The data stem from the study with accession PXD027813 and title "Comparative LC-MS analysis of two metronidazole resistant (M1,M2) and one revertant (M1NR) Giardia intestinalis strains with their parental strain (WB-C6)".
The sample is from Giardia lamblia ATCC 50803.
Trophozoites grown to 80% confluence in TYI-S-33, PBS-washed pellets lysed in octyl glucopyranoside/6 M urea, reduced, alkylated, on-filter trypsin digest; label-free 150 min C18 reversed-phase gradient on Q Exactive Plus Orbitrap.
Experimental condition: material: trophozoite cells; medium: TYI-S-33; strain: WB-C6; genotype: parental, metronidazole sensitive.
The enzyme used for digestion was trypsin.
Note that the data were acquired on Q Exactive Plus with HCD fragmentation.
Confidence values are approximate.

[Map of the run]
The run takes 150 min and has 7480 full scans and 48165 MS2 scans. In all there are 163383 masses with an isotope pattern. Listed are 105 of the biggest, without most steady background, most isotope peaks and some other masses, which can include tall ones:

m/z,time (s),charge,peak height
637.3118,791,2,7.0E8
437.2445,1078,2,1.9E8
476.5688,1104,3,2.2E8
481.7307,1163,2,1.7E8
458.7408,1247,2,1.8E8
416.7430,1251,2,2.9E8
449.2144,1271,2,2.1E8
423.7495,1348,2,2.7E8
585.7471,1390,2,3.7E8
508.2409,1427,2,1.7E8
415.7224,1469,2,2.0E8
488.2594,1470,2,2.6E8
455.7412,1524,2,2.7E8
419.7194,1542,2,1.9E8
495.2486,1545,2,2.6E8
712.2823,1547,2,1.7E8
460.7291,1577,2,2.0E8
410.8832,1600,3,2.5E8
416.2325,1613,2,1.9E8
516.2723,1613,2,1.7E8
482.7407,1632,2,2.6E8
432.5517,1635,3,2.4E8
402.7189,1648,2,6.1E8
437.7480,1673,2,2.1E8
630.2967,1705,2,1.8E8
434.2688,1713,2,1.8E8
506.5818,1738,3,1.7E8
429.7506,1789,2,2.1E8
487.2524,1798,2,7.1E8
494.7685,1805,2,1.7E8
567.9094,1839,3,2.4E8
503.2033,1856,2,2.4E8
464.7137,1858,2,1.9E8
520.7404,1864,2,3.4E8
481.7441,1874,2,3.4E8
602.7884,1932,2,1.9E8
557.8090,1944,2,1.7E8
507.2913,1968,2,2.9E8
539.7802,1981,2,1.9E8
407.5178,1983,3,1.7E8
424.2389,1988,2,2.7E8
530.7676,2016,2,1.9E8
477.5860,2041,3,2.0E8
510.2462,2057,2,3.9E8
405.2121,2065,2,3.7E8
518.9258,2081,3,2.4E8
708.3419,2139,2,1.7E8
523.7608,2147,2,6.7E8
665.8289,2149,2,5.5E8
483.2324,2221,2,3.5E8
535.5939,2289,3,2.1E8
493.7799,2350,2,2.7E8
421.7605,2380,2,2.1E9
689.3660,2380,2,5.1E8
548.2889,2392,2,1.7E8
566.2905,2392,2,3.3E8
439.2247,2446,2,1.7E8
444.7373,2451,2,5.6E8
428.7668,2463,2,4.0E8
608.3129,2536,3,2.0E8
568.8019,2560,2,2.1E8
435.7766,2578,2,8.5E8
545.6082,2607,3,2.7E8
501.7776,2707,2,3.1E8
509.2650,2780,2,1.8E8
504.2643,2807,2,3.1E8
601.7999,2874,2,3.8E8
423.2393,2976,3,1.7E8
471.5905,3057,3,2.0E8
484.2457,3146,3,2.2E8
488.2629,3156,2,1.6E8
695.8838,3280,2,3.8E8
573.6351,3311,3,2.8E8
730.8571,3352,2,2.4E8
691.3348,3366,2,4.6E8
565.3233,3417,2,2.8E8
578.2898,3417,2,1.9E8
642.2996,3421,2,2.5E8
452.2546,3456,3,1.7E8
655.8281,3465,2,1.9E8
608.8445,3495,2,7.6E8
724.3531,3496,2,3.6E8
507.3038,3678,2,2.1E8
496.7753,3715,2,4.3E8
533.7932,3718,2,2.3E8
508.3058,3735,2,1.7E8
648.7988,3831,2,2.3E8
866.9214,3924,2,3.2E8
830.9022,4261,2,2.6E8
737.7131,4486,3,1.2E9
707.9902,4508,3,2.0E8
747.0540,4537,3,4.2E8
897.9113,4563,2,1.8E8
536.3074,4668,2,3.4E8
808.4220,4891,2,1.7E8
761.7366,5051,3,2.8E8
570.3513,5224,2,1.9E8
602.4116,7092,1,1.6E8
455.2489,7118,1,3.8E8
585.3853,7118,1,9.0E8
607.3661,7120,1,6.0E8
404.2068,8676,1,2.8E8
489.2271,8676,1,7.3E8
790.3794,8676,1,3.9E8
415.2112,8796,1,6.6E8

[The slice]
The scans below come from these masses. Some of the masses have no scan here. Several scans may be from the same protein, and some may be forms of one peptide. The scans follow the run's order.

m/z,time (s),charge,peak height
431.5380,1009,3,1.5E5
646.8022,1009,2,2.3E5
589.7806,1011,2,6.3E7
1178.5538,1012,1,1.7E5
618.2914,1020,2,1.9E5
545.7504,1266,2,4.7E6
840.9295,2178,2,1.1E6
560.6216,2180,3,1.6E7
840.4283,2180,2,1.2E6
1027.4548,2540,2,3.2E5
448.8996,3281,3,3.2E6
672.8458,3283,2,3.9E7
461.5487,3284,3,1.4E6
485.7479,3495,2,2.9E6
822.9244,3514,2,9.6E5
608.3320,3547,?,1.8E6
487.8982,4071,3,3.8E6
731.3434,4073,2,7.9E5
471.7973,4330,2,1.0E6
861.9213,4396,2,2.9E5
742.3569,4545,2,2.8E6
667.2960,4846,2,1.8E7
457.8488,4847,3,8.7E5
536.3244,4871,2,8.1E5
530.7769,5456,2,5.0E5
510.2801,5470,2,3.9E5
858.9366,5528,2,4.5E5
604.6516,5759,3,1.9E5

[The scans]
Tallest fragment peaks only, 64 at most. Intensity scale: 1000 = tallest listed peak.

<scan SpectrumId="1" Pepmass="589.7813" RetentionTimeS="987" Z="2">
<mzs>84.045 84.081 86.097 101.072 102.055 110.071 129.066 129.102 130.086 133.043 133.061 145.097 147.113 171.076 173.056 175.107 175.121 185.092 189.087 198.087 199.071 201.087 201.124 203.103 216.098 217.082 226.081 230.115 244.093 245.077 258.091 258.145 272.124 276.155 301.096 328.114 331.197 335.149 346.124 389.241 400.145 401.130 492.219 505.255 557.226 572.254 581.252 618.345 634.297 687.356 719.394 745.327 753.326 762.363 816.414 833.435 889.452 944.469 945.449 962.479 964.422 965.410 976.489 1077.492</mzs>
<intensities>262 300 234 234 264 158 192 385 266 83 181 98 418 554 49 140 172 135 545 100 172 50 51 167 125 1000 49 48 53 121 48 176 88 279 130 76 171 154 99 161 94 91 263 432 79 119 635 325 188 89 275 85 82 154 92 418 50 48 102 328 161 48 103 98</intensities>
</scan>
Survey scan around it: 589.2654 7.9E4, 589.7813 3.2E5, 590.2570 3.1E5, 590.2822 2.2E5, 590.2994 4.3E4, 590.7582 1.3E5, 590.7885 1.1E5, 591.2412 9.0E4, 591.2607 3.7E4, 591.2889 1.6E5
Interpreted peaks: 217.082 (b(2)), 189.087 (a(2)), 147.113 (y(1)), 833.435 (y(7)), 129.102 (y(1)-H2O), 962.479 (y(8)), 618.345 (y(5)), 84.081 (K-NH3 immonium), 276.155 (y(2)), 719.394 (y(6)), 130.086 (y(1)-NH3), 102.055 (E immonium), 84.045 (E-H2O immonium), 86.097 (L/I immonium), 101.072 (Q immonium), 258.145 (y(2)-H2O), 199.071 (b(2)-H2O), 203.103 (int(TT)), 389.241 (y(3)), 175.107 (int(TT-CO)), 185.092 (int(TT-H2O)), 216.098 (int(NT)), 245.077 (int(DE)), 945.449 (y(8)-NH3), 198.087 (int(NT-H2O)), 346.124 (b(3)), 816.414 (y(7)-NH3), 328.114 (b(3)-H2O), 244.093 (int(EN)), 226.081 (int(EN-H2O)), 944.469 (y(8)-H2O), 230.115 (int(TQ))
Candidates, best first:
* TDENTTQIEK (very high)
Source protein: Ribosomal protein L23A (GL50803_007870, A8BMP6)

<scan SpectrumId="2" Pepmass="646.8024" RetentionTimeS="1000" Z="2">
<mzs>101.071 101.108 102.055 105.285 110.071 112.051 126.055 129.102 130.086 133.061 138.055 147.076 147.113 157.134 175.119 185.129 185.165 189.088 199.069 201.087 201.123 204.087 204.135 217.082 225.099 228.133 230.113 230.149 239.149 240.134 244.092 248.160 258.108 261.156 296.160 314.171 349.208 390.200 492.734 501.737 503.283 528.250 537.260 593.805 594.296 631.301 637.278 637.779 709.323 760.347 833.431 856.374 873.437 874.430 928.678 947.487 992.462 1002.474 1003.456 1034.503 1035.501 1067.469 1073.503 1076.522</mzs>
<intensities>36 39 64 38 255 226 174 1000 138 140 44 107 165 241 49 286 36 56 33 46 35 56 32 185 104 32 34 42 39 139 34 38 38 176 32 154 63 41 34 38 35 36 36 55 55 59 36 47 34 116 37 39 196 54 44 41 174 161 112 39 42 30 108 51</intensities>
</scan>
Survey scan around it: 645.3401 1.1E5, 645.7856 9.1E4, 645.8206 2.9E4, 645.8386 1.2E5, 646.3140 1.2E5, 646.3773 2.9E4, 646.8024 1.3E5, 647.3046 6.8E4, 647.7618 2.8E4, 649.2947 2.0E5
Against scan 1, this peptide measures about 114.04 Da heavier. The peaks in common include that scan's b(2). Moved by the same mass: that scan's y(1) to 261.156 (y(2) here), y(2) to 390.200 (y(3) here), y(3) to 503.283 (y(4) here), y(6) to 833.431 (y(7) here), y(7) to 947.487 (y(8) here).
Interpreted peaks: 217.082 (b(2)), 261.156 (y(2)), 133.061 (y(1)), 102.055 (E immonium), 189.088 (a(2)), 1076.522 (y(9)), 390.200 (y(3)), 947.487 (y(8)), 101.108 (K immonium), 833.431 (y(7)), 101.071 (Q immonium), 503.283 (y(4)), 199.069 (b(2)-H2O)
Candidates, best first:
* TDENTTQIEKN (high)
Source protein: Ribosomal protein L23A (GL50803_007870, A8BMP6)

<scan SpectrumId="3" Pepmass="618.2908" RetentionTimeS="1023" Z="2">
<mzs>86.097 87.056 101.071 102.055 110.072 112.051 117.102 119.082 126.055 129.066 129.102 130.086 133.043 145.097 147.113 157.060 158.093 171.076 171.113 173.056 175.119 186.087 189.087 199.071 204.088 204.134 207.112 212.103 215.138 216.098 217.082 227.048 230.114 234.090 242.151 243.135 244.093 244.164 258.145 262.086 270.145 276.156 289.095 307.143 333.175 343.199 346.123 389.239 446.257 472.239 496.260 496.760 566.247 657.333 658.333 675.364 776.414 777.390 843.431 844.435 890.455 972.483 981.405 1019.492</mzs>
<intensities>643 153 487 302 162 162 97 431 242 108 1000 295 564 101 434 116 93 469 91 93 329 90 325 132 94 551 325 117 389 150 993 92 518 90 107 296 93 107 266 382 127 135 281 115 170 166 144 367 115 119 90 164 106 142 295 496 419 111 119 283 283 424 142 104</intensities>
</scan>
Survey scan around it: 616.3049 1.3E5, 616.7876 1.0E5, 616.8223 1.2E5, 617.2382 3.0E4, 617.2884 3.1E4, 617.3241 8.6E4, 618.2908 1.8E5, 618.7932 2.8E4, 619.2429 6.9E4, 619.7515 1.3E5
Interpreted peaks: 129.102 (y(1)-H2O), 217.082 (b(2)), 86.097 (L/I immonium), 675.364 (y(5)), 101.071 (Q immonium), 147.113 (y(1)), 776.414 (y(6)), 189.087 (a(2)), 102.055 (E immonium), 130.086 (y(1)-NH3), 658.333 (y(5)-NH3), 890.455 (y(7)), 333.175 (y(2)), 343.199 (int(TQI)), 87.056 (N immonium), 346.123 (b(3)), 199.071 (b(2)-H2O), 446.257 (y(3)), 1019.492 (y(8))
Candidates, best first:
* TDENTTQIE(+57.02)K (very low)
Source protein: Ribosomal protein L23A (GL50803_007870, A8BMP6), if the peptide is right

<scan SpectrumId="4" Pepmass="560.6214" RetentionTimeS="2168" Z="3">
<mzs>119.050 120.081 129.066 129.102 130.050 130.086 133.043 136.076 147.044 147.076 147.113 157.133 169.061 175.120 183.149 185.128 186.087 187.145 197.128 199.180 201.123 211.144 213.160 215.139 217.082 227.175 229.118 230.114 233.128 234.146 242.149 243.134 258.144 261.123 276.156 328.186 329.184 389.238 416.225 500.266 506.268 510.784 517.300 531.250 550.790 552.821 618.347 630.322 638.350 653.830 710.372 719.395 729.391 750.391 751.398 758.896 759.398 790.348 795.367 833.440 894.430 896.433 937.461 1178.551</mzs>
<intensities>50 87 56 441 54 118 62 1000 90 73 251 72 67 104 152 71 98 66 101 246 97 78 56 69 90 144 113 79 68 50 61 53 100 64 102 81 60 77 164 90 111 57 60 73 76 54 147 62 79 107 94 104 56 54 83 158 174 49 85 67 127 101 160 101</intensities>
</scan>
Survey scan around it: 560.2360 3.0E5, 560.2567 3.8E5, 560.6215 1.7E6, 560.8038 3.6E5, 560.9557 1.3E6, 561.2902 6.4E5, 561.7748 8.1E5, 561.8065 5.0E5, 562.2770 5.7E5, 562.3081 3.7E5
Against scan 1, the neutral mass is about 501.29 Da heavier. Shared peaks include scan 1's y(1), y(2), y(3), y(5), y(6) and y(7).
Interpreted peaks: 136.076 (Y immonium), 129.102 (y(1)-H2O), 147.113 (y(1)), 759.398 (y(13)++ iso1), 758.896 (y(13)++), 618.347 (y(5)), 130.086 (y(1)-NH3), 506.268 (y(13)+++), 653.830 (y(11)++), 719.395 (y(6)), 276.156 (y(2)), 1178.551 (y(10)), 258.144 (y(2)-H2O), 710.372 (y(12)++), 500.266 (y(4)-NH3), 389.238 (y(3)), 233.128 (a(2)), 833.440 (y(7)), 261.123 (b(2)), 517.300 (y(4)), 750.391 (y(13)-NH3++)
Candidates, best first:
* YPIKTDENTTQIEK (very high)
Source protein: Ribosomal protein L23A (GL50803_007870, A8BMP6)

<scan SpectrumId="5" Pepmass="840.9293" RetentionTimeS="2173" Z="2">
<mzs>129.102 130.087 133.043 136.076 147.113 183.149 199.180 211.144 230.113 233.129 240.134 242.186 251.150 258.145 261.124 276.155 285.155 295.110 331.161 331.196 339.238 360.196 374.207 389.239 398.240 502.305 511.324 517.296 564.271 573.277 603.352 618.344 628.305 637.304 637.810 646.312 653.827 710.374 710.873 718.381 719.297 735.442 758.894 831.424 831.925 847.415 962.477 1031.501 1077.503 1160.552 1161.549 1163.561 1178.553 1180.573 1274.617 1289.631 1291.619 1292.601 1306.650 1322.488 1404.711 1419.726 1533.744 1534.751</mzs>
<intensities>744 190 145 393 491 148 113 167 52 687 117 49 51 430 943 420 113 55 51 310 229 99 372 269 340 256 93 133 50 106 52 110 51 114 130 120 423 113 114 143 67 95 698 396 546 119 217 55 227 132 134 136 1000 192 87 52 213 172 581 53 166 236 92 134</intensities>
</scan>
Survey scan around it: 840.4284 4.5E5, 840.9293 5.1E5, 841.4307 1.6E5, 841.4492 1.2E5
Interpreted peaks: 1178.553 (y(10)), 261.124 (b(2)), 129.102 (y(1)-H2O), 758.894 (y(13)++), 233.129 (a(2)), 1306.650 (y(11)), 831.925 (parent-NH3++), 147.113 (y(1)), 258.145 (y(2)-H2O), 653.827 (y(11)++), 276.155 (y(2)), 831.424 (parent-H2O++), 136.076 (Y immonium), 374.207 (b(3)), 389.239 (y(3)), 502.305 (b(4)), 1419.726 (y(12)), 339.238 (int(PIK)), 1077.503 (y(9)), 962.477 (y(8)), 1291.619 (b(11)), 130.087 (y(1)-NH3), 211.144 (int(PI)), 1404.711 (b(12)), 183.149 (int(PI-CO)), 718.381 (b(6)), 1163.561 (b(10)), 1161.549 (y(10)-H2O iso1), 1534.751 (b(13) iso1), 517.296 (y(4)), 1160.552 (y(10)-H2O), 637.810 (b(11)-H2O++ iso1), 646.312 (b(11)++), 847.415 (b(7)), 710.873 (y(12)++ iso1), 637.304 (b(11)-H2O++), 710.374 (y(12)++), 618.344 (y(5)), 573.277 (b(10)-H2O++), 1533.744 (b(13)), 230.113 (int(TQ)), 1289.631 (y(11)-NH3), 603.352 (b(5)), 331.161 (int(TTQ)), 242.186 (int(IK))
Candidates, best first:
* YPIKTDENTTQIEK via the M+1 peak (very high)
Source protein: Ribosomal protein L23A (GL50803_007870, A8BMP6)

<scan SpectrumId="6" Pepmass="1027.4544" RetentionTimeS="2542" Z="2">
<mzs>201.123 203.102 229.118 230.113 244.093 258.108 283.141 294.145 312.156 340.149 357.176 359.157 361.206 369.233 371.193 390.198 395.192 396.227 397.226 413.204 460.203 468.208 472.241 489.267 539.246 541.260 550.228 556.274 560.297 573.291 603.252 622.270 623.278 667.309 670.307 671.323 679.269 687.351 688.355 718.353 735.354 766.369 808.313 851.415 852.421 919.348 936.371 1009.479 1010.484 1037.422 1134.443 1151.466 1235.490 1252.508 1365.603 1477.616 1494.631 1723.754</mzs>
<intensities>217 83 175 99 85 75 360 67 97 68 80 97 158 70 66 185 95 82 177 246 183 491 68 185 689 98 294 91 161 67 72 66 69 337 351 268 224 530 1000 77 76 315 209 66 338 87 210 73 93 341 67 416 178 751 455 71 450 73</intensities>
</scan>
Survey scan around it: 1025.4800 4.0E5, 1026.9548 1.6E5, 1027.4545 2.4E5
Interpreted peaks: 1252.508 (y(10)), 1365.603 (y(11)), 1494.631 (y(12)), 1151.466 (y(9)), 670.307 (b(6)-H2O), 1037.422 (y(8)), 550.228 (y(4)), 413.204 (b(4)-H2O), 679.269 (y(5)), 201.123 (a(2)), 936.371 (y(7)), 808.313 (y(6)), 390.198 (y(3)), 460.203 (int(TTQE)), 1235.490 (y(10)-NH3), 229.118 (b(2)), 230.113 (int(TQ)), 541.260 (b(5)-H2O), 359.157 (int(TQE)), 312.156 (b(3)-H2O), 919.348 (y(7)-NH3), 244.093 (int(NE)), 203.102 (int(TT)), 258.108 (int(QE)), 1723.754 (y(14)), 1477.616 (y(12)-NH3), 472.241 (int(TQEL)), 1134.443 (y(9)-NH3), 371.193 (int(QEL))
Candidates, best first:
* EVTTQELTNTQEEC(+57.02)NEK via the M+1 peak (very high)
Source protein: Uncharacterized protein (GL50803_006886, A8BLU8)

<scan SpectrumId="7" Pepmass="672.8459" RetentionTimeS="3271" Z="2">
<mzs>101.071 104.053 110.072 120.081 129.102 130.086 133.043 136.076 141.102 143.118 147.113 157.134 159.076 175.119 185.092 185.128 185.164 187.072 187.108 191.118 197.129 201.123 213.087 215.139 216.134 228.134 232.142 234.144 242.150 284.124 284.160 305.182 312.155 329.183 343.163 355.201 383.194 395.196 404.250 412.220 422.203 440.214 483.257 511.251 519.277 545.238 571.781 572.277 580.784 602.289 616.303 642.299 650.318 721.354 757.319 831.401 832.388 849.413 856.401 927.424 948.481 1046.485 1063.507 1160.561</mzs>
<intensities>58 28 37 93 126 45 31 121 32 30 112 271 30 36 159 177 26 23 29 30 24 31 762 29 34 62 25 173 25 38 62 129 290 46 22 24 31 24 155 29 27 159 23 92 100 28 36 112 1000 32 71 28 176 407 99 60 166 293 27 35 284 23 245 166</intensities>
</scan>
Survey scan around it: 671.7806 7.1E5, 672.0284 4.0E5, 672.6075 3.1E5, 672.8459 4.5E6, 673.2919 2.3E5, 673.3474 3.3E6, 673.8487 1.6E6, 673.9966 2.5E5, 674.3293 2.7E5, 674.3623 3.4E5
Interpreted peaks: 580.784 (y(11)++), 213.087 (int(PD)), 721.354 (y(7)), 849.413 (y(8)), 312.155 (int(PDV)), 948.481 (y(9)), 157.134 (a(2)), 1063.507 (y(10)), 185.128 (b(2)), 650.318 (y(6)), 234.144 (y(2)), 832.388 (y(8)-NH3), 1160.561 (y(11)), 185.092 (int(PD-CO)), 440.214 (int(PDVQ)), 404.250 (y(4)), 305.182 (y(3)), 129.102 (y(1)-H2O), 147.113 (y(1)), 519.277 (y(5)), 511.251 (int(PDVQA)), 616.303 (y(12)++), 228.134 (int(VQ)), 831.401 (y(8)-H2O), 101.071 (Q immonium), 130.086 (y(1)-NH3), 284.124 (int(APD)), 571.781 (y(11)-H2O++), 216.134 (y(2)-H2O), 383.194 (int(APDV)), 159.076 (int(AS)), 104.053 (M immonium), 1046.485 (y(10)-NH3), 343.163 (int(DVQ))
Candidates, best first:
* LAPDVQAMDVASK (very high)
Source protein: Ribosomal protein L23A (GL50803_007870, A8BMP6)

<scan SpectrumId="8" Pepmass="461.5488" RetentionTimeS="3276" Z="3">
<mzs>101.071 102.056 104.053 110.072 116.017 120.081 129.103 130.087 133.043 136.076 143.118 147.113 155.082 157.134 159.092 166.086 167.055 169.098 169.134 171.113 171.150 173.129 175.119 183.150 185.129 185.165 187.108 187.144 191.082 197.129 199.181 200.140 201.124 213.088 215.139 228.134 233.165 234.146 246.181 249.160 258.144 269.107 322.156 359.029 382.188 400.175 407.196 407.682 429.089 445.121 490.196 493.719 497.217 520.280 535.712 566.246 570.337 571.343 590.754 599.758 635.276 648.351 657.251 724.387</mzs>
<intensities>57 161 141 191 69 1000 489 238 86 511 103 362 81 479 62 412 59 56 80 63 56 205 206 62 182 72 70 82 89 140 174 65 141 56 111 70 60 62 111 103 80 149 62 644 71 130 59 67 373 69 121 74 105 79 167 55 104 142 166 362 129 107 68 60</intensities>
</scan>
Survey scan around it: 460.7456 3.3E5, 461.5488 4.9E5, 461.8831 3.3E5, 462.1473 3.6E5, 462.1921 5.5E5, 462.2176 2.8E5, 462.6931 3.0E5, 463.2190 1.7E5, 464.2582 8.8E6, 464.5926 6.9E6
Interpreted peaks: 129.103 (y(1)-H2O), 157.134 (a(2)), 147.113 (y(1)), 599.758 (y(11)++), 130.087 (y(1)-NH3), 185.129 (b(2)), 590.754 (y(11)-H2O++), 104.053 (M immonium), 400.175 (y(11)+++), 635.276 (y(12)++), 258.144 (int(VAS)), 493.719 (y(9)++), 234.146 (y(2)), 101.071 (Q immonium)
Candidates, best first:
* LAPDVQAMDVASK and a calcium ion in place of two protons (+37.947 Da), position not fixed by the fragments (low)
Source protein: Ribosomal protein L23A (GL50803_007870, A8BMP6), if the peptide is right

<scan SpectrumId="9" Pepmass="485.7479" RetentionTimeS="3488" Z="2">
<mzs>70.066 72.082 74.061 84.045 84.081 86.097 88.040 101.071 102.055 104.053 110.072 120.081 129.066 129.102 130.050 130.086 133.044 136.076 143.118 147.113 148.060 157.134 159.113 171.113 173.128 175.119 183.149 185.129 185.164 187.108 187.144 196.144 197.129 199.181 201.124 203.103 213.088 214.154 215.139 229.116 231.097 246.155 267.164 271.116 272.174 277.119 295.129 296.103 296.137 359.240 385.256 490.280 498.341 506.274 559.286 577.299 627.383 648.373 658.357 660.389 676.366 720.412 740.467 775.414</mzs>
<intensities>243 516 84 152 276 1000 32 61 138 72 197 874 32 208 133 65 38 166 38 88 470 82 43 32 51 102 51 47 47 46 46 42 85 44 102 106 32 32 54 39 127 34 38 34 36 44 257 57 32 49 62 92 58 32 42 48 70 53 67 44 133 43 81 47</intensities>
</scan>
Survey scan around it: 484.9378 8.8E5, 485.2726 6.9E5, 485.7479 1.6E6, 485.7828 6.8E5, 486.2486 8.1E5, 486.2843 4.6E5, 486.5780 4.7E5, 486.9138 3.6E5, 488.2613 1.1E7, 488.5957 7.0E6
Interpreted peaks: 120.081 (F immonium), 72.082 (V immonium), 148.060 (y(1)), 84.081 (K-NH3 immonium), 295.129 (y(2)), 84.045 (E-H2O immonium), 102.055 (E immonium), 130.050 (y(1)-H2O), 676.366 (b(6)), 74.061 (T immonium), 658.357 (b(6)-H2O), 648.373 (a(6)), 577.299 (b(5)), 277.119 (y(2)-H2O), 559.286 (b(5)-H2O)
Candidates, best first:
* KAFETVFE (low)
Source protein: Ribosomal protein L23A (GL50803_007870, A8BMP6), if the peptide is right

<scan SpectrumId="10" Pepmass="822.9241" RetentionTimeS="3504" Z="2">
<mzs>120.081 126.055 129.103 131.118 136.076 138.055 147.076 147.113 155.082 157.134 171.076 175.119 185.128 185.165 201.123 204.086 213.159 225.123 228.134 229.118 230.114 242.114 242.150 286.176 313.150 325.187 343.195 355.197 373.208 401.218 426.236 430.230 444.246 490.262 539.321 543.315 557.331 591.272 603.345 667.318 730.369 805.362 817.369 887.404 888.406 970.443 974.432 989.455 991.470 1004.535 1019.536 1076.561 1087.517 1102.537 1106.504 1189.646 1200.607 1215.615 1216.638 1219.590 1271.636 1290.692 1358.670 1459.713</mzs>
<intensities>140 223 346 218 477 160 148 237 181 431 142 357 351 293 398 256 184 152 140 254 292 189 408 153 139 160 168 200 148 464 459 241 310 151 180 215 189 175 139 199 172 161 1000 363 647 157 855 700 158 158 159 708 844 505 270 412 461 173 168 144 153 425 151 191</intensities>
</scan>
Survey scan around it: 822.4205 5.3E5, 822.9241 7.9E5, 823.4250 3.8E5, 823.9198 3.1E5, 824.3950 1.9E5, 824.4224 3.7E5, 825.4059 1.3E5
Interpreted peaks: 817.369 (y(9)), 989.455 (y(11)), 888.406 (y(10)), 1102.537 (y(12)), 401.218 (y(5)-H2O), 201.123 (b(2)), 129.103 (y(1)-H2O), 430.230 (b(4)), 147.113 (y(1)), 543.315 (b(5)), 591.272 (y(7)), 1215.615 (y(13)), 343.195 (int(TQL)), 325.187 (int(TQL-H2O))
Candidates, best first:
* LSTQLLTAPEGDASGGK (very high)
Source protein: Uncharacterized protein (GL50803_0060183, A0A644F872)
Probably mixed in: AITSAILSGYHEPER [z=2] - 175.119 (y(1)), 185.128 (b(2)), 286.176 (b(3)), 373.208 (b(4)), 444.246 (b(5)), 557.331 (b(6)), 667.318 (y(5)), 887.404 (y(7)), 974.432 (y(8)), 1087.517 (y(9)), 1200.607 (y(10)), 1271.636 (y(11)), 1358.670 (y(12)), 1459.713 (y(13))

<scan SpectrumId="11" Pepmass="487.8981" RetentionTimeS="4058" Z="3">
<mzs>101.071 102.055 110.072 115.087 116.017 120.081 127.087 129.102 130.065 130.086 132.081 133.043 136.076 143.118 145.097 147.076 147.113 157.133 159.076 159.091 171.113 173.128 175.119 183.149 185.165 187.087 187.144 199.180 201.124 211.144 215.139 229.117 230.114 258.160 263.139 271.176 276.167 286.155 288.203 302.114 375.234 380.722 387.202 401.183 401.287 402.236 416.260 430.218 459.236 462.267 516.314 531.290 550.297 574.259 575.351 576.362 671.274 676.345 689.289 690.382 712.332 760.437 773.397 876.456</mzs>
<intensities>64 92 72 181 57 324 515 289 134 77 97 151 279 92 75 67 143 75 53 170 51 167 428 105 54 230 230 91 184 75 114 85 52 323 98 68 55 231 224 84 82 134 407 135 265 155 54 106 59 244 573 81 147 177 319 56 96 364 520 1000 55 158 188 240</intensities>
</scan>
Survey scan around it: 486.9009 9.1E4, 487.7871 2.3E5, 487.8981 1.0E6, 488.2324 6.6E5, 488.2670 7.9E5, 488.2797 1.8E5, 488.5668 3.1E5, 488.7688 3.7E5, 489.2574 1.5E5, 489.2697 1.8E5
Interpreted peaks: 516.314 (y(4)), 689.289 (b(6)), 175.119 (y(1)), 387.202 (y(6)++), 676.345 (y(5)), 401.287 (y(3)), 288.203 (y(2)), 773.397 (y(6)), 574.259 (b(5)), 159.091 (W immonium), 133.043 (C(cam) immonium), 671.274 (b(6)-H2O), 271.176 (y(2)-NH3), 459.236 (b(4))
Candidates, best first:
* KGSWDDPC(+57.02)DLLR (very high)
Source protein: Ribosomal protein L23A (GL50803_007870, A8BMP6)

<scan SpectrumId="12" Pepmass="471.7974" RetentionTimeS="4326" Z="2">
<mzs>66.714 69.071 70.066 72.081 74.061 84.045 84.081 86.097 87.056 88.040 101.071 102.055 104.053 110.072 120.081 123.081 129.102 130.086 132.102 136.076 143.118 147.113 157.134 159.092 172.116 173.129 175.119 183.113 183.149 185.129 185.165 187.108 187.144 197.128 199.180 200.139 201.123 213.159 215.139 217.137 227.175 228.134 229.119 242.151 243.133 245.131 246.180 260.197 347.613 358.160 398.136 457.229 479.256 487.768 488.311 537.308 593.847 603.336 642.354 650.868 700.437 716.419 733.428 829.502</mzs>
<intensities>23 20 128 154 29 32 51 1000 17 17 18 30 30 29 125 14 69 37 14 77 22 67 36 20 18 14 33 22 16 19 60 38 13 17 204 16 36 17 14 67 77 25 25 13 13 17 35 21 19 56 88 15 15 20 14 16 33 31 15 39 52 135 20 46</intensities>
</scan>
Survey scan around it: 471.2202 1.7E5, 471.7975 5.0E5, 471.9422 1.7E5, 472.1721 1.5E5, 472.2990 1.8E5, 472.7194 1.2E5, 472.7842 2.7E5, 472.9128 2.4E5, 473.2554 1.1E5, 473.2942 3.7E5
Interpreted peaks: 86.097 (L/I immonium), 199.180 (a(2)), 72.081 (V immonium), 716.419 (y(6)), 227.175 (b(2)), 129.102 (y(1)-H2O), 147.113 (y(1)), 185.165 (int(IV-CO)), 358.160 (int(LDE)), 84.081 (K-NH3 immonium), 829.502 (y(7)), 130.086 (y(1)-NH3), 201.123 (int(LD-CO)), 246.180 (y(2)), 84.045 (E-H2O immonium), 603.336 (y(5)), 102.055 (E immonium), 229.119 (int(LD)), 88.040 (D immonium), 213.159 (int(IV)), 457.229 (int(DEIV)), 488.311 (y(4)), 215.139 (int(EI-CO)), 243.133 (int(EI))
Candidates, best first:
* ILLDEIVK (very high)
Source protein: Uncharacterized protein (GL50803_0060183, A0A644F872)

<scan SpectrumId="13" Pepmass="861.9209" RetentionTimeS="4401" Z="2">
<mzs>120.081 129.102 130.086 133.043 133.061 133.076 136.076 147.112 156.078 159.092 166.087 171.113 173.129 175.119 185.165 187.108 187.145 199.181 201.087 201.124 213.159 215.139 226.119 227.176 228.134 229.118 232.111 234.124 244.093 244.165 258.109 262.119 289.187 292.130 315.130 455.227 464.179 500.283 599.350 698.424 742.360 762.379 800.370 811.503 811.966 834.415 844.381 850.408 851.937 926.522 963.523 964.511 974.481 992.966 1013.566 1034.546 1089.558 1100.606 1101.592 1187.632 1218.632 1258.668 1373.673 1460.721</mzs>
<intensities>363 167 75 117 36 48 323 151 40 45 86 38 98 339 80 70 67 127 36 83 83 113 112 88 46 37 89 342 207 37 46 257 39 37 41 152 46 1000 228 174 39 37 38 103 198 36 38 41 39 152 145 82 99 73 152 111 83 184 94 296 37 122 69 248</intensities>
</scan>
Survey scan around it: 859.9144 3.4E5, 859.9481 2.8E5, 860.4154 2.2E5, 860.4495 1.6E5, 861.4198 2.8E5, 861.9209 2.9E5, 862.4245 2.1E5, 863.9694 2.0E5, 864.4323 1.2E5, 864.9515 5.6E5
Interpreted peaks: 500.283 (y(4)), 120.081 (F immonium), 234.124 (a(2)), 175.119 (y(1)), 1187.632 (y(11)), 262.119 (b(2)), 1460.721 (y(14)), 599.350 (y(5)), 1100.606 (y(10)), 698.424 (y(6)), 1013.566 (y(9)), 926.522 (y(8)), 1258.668 (y(12)), 811.503 (y(7)), 201.124 (int(DI-CO)), 213.159 (int(IV)), 185.165 (int(IV-CO)), 1373.673 (y(13)), 464.179 (b(4)), 229.118 (int(DI))
Candidates, best first:
* NFSDASSSDIVVPLDR via the M+1 peak (very high)
Source protein: Uncharacterized protein (GL50803_006886, A8BLU8)

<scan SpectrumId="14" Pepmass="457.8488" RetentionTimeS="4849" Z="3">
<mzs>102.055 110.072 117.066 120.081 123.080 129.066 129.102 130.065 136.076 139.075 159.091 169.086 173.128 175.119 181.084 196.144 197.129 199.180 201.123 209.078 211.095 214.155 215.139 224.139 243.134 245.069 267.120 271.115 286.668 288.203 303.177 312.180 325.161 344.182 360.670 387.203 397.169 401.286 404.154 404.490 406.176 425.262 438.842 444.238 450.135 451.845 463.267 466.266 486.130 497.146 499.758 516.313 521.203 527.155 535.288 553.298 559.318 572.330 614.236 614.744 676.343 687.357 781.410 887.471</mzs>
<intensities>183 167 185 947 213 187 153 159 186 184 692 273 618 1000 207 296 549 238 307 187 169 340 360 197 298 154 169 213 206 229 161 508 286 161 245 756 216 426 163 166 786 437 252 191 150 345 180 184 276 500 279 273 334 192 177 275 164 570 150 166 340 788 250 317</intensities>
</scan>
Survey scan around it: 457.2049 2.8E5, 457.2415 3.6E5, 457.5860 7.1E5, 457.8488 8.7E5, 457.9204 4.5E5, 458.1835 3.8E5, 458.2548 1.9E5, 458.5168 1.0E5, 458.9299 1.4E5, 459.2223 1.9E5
Against scan 11, the neutral mass is about 90.15 Da lighter. The peaks in common include scan 11's y(1), y(2), y(3), y(4), y(5) and y(6)++.
Interpreted peaks: 175.119 (y(1)), 387.203 (y(6)++), 159.091 (W immonium), 401.286 (y(3)), 451.845 (parent-H2O+++), 676.343 (y(5)), 521.203 (y(8)++), 516.313 (y(4)), 438.842 (y(10)+++), 288.203 (y(2)), 117.066 (a(2)), 614.236 (y(9)++)
Candidates, best first:
* GSWDDPC(+57.02)DLLR with a calcium ion in place of two protons (+37.947 Da); the site is not settled (high)
Source protein: Ribosomal protein L23A (GL50803_007870, A8BMP6)

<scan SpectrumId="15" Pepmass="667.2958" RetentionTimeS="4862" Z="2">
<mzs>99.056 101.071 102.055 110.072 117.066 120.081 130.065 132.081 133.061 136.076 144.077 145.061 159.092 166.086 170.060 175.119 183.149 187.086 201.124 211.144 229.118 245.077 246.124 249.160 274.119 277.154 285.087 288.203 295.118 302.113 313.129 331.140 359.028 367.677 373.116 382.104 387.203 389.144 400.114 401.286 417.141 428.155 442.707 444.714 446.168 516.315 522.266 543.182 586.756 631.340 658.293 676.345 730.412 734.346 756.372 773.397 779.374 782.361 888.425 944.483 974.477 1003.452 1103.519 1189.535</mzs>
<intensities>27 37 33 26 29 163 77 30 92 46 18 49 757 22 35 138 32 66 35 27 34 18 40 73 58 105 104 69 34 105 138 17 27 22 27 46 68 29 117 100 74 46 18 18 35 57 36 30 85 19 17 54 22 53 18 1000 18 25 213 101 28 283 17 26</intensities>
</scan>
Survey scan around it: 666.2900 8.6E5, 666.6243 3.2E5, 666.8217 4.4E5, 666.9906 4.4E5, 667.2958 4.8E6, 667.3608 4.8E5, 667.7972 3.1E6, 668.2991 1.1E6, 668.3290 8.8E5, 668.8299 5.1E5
Against scan 14, the neutral mass is about 37.95 Da lighter. Recurring here: that scan's y(1), y(2), y(3), y(4), y(5) and y(6)++.
Interpreted peaks: 773.397 (y(6)), 159.092 (W immonium), 1003.452 (y(8)), 888.425 (y(7)), 175.119 (y(1)), 313.129 (b(3)-H2O), 302.113 (int(WD)), 401.286 (y(3)), 586.756 (y(9)-NH3++), 417.141 (int(WDD)), 288.203 (y(2)), 387.203 (y(6)++), 274.119 (int(SW)), 516.315 (y(4)), 676.345 (y(5)), 145.061 (b(2)), 428.155 (b(4)-H2O), 246.124 (int(SW-CO)), 446.168 (b(4)), 201.124 (int(DL-CO)), 229.118 (int(DL)), 543.182 (b(5)-H2O), 117.066 (a(2)), 389.144 (int(SWD)), 373.116 (int(DPC(+57.02))), 1189.535 (y(9)), 756.372 (y(6)-NH3), 444.714 (y(7)++), 331.140 (b(3)), 658.293 (parent-H2O++)
Candidates, best first:
* GSWDDPC(+57.02)DLLR (very high)
Source protein: Ribosomal protein L23A (GL50803_007870, A8BMP6)

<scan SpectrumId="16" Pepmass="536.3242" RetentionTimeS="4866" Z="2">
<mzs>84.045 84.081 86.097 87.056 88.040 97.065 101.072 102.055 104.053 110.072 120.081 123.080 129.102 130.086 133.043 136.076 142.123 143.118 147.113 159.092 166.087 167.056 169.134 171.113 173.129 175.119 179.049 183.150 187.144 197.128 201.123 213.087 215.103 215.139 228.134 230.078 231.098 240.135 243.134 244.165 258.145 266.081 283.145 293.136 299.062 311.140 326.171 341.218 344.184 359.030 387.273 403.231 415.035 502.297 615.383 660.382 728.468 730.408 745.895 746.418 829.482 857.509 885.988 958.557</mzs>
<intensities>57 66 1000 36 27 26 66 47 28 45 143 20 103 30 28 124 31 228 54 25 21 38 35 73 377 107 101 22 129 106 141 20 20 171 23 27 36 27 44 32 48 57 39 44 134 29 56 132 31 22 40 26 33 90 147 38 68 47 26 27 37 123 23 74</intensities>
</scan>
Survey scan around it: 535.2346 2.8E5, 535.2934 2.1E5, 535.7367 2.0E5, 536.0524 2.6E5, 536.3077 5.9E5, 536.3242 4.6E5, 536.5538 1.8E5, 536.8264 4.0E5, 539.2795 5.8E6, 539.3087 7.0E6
Interpreted peaks: 86.097 (L/I immonium), 215.139 (b(2)), 615.383 (y(5)), 187.144 (a(2)), 857.509 (y(7)), 175.119 (y(1)), 197.128 (b(2)-H2O), 502.297 (y(4)), 958.557 (y(8)), 728.468 (y(6)), 84.045 (E-H2O immonium), 326.171 (b(3)-H2O), 102.055 (E immonium), 243.134 (int(EI)), 387.273 (y(3)), 231.098 (int(TE)), 344.184 (b(3)), 88.040 (D immonium), 213.087 (int(TE-H2O))
Candidates, best first:
* ITEILDLVR (very high)
Source protein: Uncharacterized protein (GL50803_006886, A8BLU8)

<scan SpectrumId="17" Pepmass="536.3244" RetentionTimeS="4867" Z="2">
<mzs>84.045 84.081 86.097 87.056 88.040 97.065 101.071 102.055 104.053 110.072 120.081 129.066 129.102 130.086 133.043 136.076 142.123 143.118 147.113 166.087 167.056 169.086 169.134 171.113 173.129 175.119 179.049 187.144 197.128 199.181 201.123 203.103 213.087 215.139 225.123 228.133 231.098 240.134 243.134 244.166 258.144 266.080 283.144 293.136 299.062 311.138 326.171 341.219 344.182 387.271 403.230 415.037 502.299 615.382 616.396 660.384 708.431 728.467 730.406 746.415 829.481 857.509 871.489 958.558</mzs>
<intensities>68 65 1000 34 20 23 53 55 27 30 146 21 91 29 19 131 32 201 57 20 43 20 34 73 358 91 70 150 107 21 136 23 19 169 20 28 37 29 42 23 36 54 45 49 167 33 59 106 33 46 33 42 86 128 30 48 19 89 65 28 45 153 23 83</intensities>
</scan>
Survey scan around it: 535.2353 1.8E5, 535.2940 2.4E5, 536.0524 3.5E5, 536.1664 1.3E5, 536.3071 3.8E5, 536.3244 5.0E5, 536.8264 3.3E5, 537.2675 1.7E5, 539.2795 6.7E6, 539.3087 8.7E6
Same precursor as scan 16 and at about the same time. Recurring here: scan 16's b(3), y(1), y(3), y(4), y(5), y(6), y(7) and y(8).
Interpreted peaks: 86.097 (L/I immonium), 215.139 (b(2)), 857.509 (y(7)), 187.144 (a(2)), 615.382 (y(5)), 197.128 (b(2)-H2O), 175.119 (y(1)), 728.467 (y(6)), 502.299 (y(4)), 958.558 (y(8)), 84.045 (E-H2O immonium), 326.171 (b(3)-H2O), 102.055 (E immonium), 387.271 (y(3)), 243.134 (int(EI)), 231.098 (int(TE)), 344.182 (b(3)), 203.103 (int(TE-CO)), 88.040 (D immonium), 225.123 (int(EI-H2O)), 213.087 (int(TE-H2O))
Candidates, best first:
* ITEILDLVR (very high)
Source protein: Uncharacterized protein (GL50803_006886, A8BLU8)

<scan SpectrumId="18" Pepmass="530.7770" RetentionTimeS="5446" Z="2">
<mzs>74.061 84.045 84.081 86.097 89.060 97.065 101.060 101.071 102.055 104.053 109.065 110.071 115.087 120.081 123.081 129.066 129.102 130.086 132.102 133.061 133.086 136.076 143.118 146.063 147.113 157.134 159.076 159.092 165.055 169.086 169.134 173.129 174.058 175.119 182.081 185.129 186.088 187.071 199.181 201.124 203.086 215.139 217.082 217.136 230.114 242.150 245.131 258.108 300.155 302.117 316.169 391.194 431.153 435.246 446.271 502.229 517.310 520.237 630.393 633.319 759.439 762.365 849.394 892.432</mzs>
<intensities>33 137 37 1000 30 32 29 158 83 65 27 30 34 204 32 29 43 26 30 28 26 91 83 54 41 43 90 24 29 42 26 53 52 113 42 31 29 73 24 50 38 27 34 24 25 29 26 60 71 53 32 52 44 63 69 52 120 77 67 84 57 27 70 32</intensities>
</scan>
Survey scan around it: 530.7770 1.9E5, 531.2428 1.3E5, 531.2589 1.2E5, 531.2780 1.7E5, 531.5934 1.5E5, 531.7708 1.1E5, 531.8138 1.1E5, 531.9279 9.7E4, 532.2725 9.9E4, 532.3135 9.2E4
Interpreted peaks: 86.097 (L/I immonium), 101.071 (Q immonium), 84.045 (E-H2O immonium), 517.310 (y(5)), 175.119 (y(1)), 159.076 (int(AS)), 102.055 (E immonium), 446.271 (y(4)), 630.393 (y(6)), 104.053 (M immonium), 435.246 (y(8)-H2O++), 258.108 (int(QE)), 759.439 (y(7)), 146.063 (a(1)), 302.117 (b(2)), 174.058 (b(1)), 157.134 (int(LA-CO)), 185.129 (int(LA)), 230.114 (int(ASA))
Candidates, best first:
* (+42.01)-MQELASAIR (very high)
Source protein: Uncharacterized protein (GL50803_0060183, A0A644F872)

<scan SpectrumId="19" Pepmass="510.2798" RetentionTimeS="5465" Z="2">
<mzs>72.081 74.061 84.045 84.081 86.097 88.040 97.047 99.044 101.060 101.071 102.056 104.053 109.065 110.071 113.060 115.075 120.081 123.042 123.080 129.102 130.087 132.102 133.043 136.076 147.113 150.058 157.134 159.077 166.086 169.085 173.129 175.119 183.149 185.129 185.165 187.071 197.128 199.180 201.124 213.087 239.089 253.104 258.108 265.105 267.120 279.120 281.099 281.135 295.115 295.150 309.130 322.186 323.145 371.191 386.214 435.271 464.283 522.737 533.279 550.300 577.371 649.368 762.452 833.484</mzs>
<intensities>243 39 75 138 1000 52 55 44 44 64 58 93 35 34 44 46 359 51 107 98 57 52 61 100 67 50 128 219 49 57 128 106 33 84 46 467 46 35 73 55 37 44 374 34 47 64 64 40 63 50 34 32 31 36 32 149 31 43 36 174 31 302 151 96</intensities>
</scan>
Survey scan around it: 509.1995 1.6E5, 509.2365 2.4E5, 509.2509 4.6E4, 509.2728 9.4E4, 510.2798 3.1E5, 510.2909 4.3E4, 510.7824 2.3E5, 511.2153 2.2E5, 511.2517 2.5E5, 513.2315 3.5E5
Interpreted peaks: 86.097 (L/I immonium), 187.071 (b(2)), 258.108 (b(3)), 120.081 (F immonium), 649.368 (y(5)), 72.081 (V immonium), 159.077 (a(2)), 550.300 (y(4)), 762.452 (y(6)), 435.271 (y(3)), 157.134 (int(AL-CO)), 175.119 (y(1)), 833.484 (y(7)), 185.129 (int(AL)), 88.040 (a(1)), 371.191 (b(4)), 533.279 (y(4)-NH3), 322.186 (y(2))
Candidates, best first:
* DAALVDLFR (very high)
Source protein: Uncharacterized protein (GL50803_006886, A8BLU8)

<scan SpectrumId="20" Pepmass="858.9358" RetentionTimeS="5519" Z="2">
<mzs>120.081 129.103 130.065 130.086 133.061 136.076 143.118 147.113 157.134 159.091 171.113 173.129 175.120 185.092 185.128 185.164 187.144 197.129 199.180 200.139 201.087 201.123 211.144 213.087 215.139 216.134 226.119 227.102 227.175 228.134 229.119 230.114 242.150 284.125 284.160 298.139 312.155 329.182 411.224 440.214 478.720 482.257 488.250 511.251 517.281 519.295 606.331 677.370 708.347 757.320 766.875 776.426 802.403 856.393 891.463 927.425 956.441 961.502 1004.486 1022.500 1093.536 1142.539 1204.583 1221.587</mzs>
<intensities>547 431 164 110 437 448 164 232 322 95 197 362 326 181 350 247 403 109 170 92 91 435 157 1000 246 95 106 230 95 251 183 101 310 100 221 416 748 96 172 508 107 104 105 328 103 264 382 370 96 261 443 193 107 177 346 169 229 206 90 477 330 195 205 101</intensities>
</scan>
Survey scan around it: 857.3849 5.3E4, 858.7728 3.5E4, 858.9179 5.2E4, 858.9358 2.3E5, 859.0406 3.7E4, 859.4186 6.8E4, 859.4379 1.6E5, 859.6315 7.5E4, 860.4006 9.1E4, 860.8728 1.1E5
Against scan 7, the neutral mass is about 372.18 Da heavier. Recurring here: scan 7's b(2). Moved by the same mass: scan 7's y(1) to 519.295 (y(5) here), y(2) to 606.331 (y(6) here), y(3) to 677.370 (y(7) here), y(4) to 776.426 (y(8) here), y(5) to 891.463 (y(9) here).
Interpreted peaks: 312.155 (int(PDV)), 440.214 (int(PDVQ)), 1022.500 (y(10)), 766.875 (y(15)++), 606.331 (y(6)), 677.370 (y(7)), 185.128 (b(2)), 891.463 (y(9)), 1093.536 (y(11)), 511.251 (int(PDVQA)), 157.134 (a(2)), 242.150 (y(3)-H2O), 519.295 (y(5)), 1204.583 (y(12)-NH3), 776.426 (y(8)), 802.403 (y(16)++), 1221.587 (y(12)), 284.125 (int(APD)), 1004.486 (y(10)-H2O)
Candidates, best first:
* LAPDVQAMDVASKMGLA (very high)
Source protein: Ribosomal protein L23A (GL50803_007870, A8BMP6)

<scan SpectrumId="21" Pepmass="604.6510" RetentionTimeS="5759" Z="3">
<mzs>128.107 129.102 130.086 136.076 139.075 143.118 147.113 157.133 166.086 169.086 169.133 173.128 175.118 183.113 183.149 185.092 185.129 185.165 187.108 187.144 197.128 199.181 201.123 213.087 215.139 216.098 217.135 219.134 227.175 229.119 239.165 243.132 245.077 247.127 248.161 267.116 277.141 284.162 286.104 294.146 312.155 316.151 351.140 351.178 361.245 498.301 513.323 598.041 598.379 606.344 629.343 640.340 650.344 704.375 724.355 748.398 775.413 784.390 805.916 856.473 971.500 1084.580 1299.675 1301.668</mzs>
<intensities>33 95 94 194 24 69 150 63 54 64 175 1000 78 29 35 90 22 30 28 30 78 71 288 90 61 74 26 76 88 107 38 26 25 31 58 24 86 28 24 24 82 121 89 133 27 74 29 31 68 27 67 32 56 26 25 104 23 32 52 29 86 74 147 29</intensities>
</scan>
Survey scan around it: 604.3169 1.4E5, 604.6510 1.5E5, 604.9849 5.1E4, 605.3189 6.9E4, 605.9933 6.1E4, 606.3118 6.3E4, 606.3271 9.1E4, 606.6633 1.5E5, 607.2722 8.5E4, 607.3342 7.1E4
Interpreted peaks: 173.128 (a(2)), 201.123 (b(2)), 169.133 (int(PV-CO)), 147.113 (y(1)), 1299.675 (y(11)), 316.151 (b(3)), 229.119 (int(ID)), 748.398 (y(13)++), 129.102 (y(1)-H2O), 130.086 (y(1)-NH3), 185.092 (int(DP-CO)), 213.087 (int(DP)), 971.500 (y(8)), 312.155 (int(DPV)), 197.128 (int(PV)), 216.098 (int(SQ)), 498.301 (y(4)), 1084.580 (y(9)), 629.343 (y(5)), 215.139 (int(LT)), 248.161 (y(2)), 650.344 (y(11)++), 805.916 (y(14)++), 187.144 (int(LT-CO)), 183.113 (b(2)-H2O), 856.473 (y(7)), 284.162 (int(PVS)), 187.108 (int(VS)), 361.245 (y(3))
Candidates, best first:
* SIDPVSQLDNIMHLTK via the M+1 peak (very high)
Source protein: Uncharacterized protein (GL50803_0060183, A0A644F872)

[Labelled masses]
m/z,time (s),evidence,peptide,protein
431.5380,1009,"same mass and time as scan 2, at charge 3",TDENTTQIEKN,Ribosomal protein L23A (A8BMP6)
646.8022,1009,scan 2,TDENTTQIEKN,Ribosomal protein L23A (A8BMP6)
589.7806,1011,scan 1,TDENTTQIEK,Ribosomal protein L23A (A8BMP6)
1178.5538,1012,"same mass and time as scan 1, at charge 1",TDENTTQIEK,Ribosomal protein L23A (A8BMP6)
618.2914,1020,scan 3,TDENTTQIE(+57.02)K (only a guess),"Ribosomal protein L23A (A8BMP6), if the peptide is right"
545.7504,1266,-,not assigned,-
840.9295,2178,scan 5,YPIKTDENTTQIEK via the M+1 peak,Ribosomal protein L23A (A8BMP6)
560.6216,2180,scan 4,YPIKTDENTTQIEK,Ribosomal protein L23A (A8BMP6)
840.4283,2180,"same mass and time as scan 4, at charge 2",YPIKTDENTTQIEK,Ribosomal protein L23A (A8BMP6)
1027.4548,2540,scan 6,EVTTQELTNTQEEC(+57.02)NEK via the M+1 peak,Uncharacterized protein (A8BLU8)
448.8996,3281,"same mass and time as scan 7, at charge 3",LAPDVQAMDVASK,Ribosomal protein L23A (A8BMP6)
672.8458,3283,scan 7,LAPDVQAMDVASK,Ribosomal protein L23A (A8BMP6)
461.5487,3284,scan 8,"LAPDVQAMDVASK plus a calcium ion in place of two protons (+37.947 Da), site not determined (only a guess)","Ribosomal protein L23A (A8BMP6), if the peptide is right"
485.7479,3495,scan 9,KAFETVFE (uncertain),"Ribosomal protein L23A (A8BMP6), if the peptide is right"
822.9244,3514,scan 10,LSTQLLTAPEGDASGGK,Uncharacterized protein (A0A644F872)
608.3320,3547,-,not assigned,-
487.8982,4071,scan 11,KGSWDDPC(+57.02)DLLR,Ribosomal protein L23A (A8BMP6)
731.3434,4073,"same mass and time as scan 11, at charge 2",KGSWDDPC(+57.02)DLLR,Ribosomal protein L23A (A8BMP6)
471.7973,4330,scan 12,ILLDEIVK,Uncharacterized protein (A0A644F872)
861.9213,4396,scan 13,NFSDASSSDIVVPLDR via the M+1 peak,Uncharacterized protein (A8BLU8)
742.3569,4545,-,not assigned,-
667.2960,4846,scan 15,GSWDDPC(+57.02)DLLR,Ribosomal protein L23A (A8BMP6)
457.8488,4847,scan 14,GSWDDPC(+57.02)DLLR with a calcium ion in place of two protons (+37.947 Da); the site is not settled,Ribosomal protein L23A (A8BMP6)
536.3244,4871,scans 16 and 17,ITEILDLVR,Uncharacterized protein (A8BLU8)
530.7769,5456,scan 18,(+42.01)-MQELASAIR,Uncharacterized protein (A0A644F872)
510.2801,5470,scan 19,DAALVDLFR,Uncharacterized protein (A8BLU8)
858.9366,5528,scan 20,LAPDVQAMDVASKMGLA,Ribosomal protein L23A (A8BMP6)
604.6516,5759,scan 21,SIDPVSQLDNIMHLTK via the M+1 peak,Uncharacterized protein (A0A644F872)

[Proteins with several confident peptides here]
- Scans 1, 2, 4, 5, 7, 11, 14, 15 and 20: 7 peptides of Ribosomal protein L23A (GL50803_007870, A8BMP6). These scans cover residues 52-78 and 125-141 of its 141 residues. Scans 3, 8 and 9 may belong here too.
- Scans 6, 13, 16, 17 and 19: 4 peptides of Uncharacterized protein (GL50803_006886, A8BLU8). These scans cover residues 464-472, 664-679, 822-838 and 885-893 of its 908 residues.
- Scans 10, 12, 18 and 21: 4 peptides of Uncharacterized protein (GL50803_0060183, A0A644F872). These scans cover residues 1-9, 358-373, 457-464 and 1027-1043 of its 1111 residues.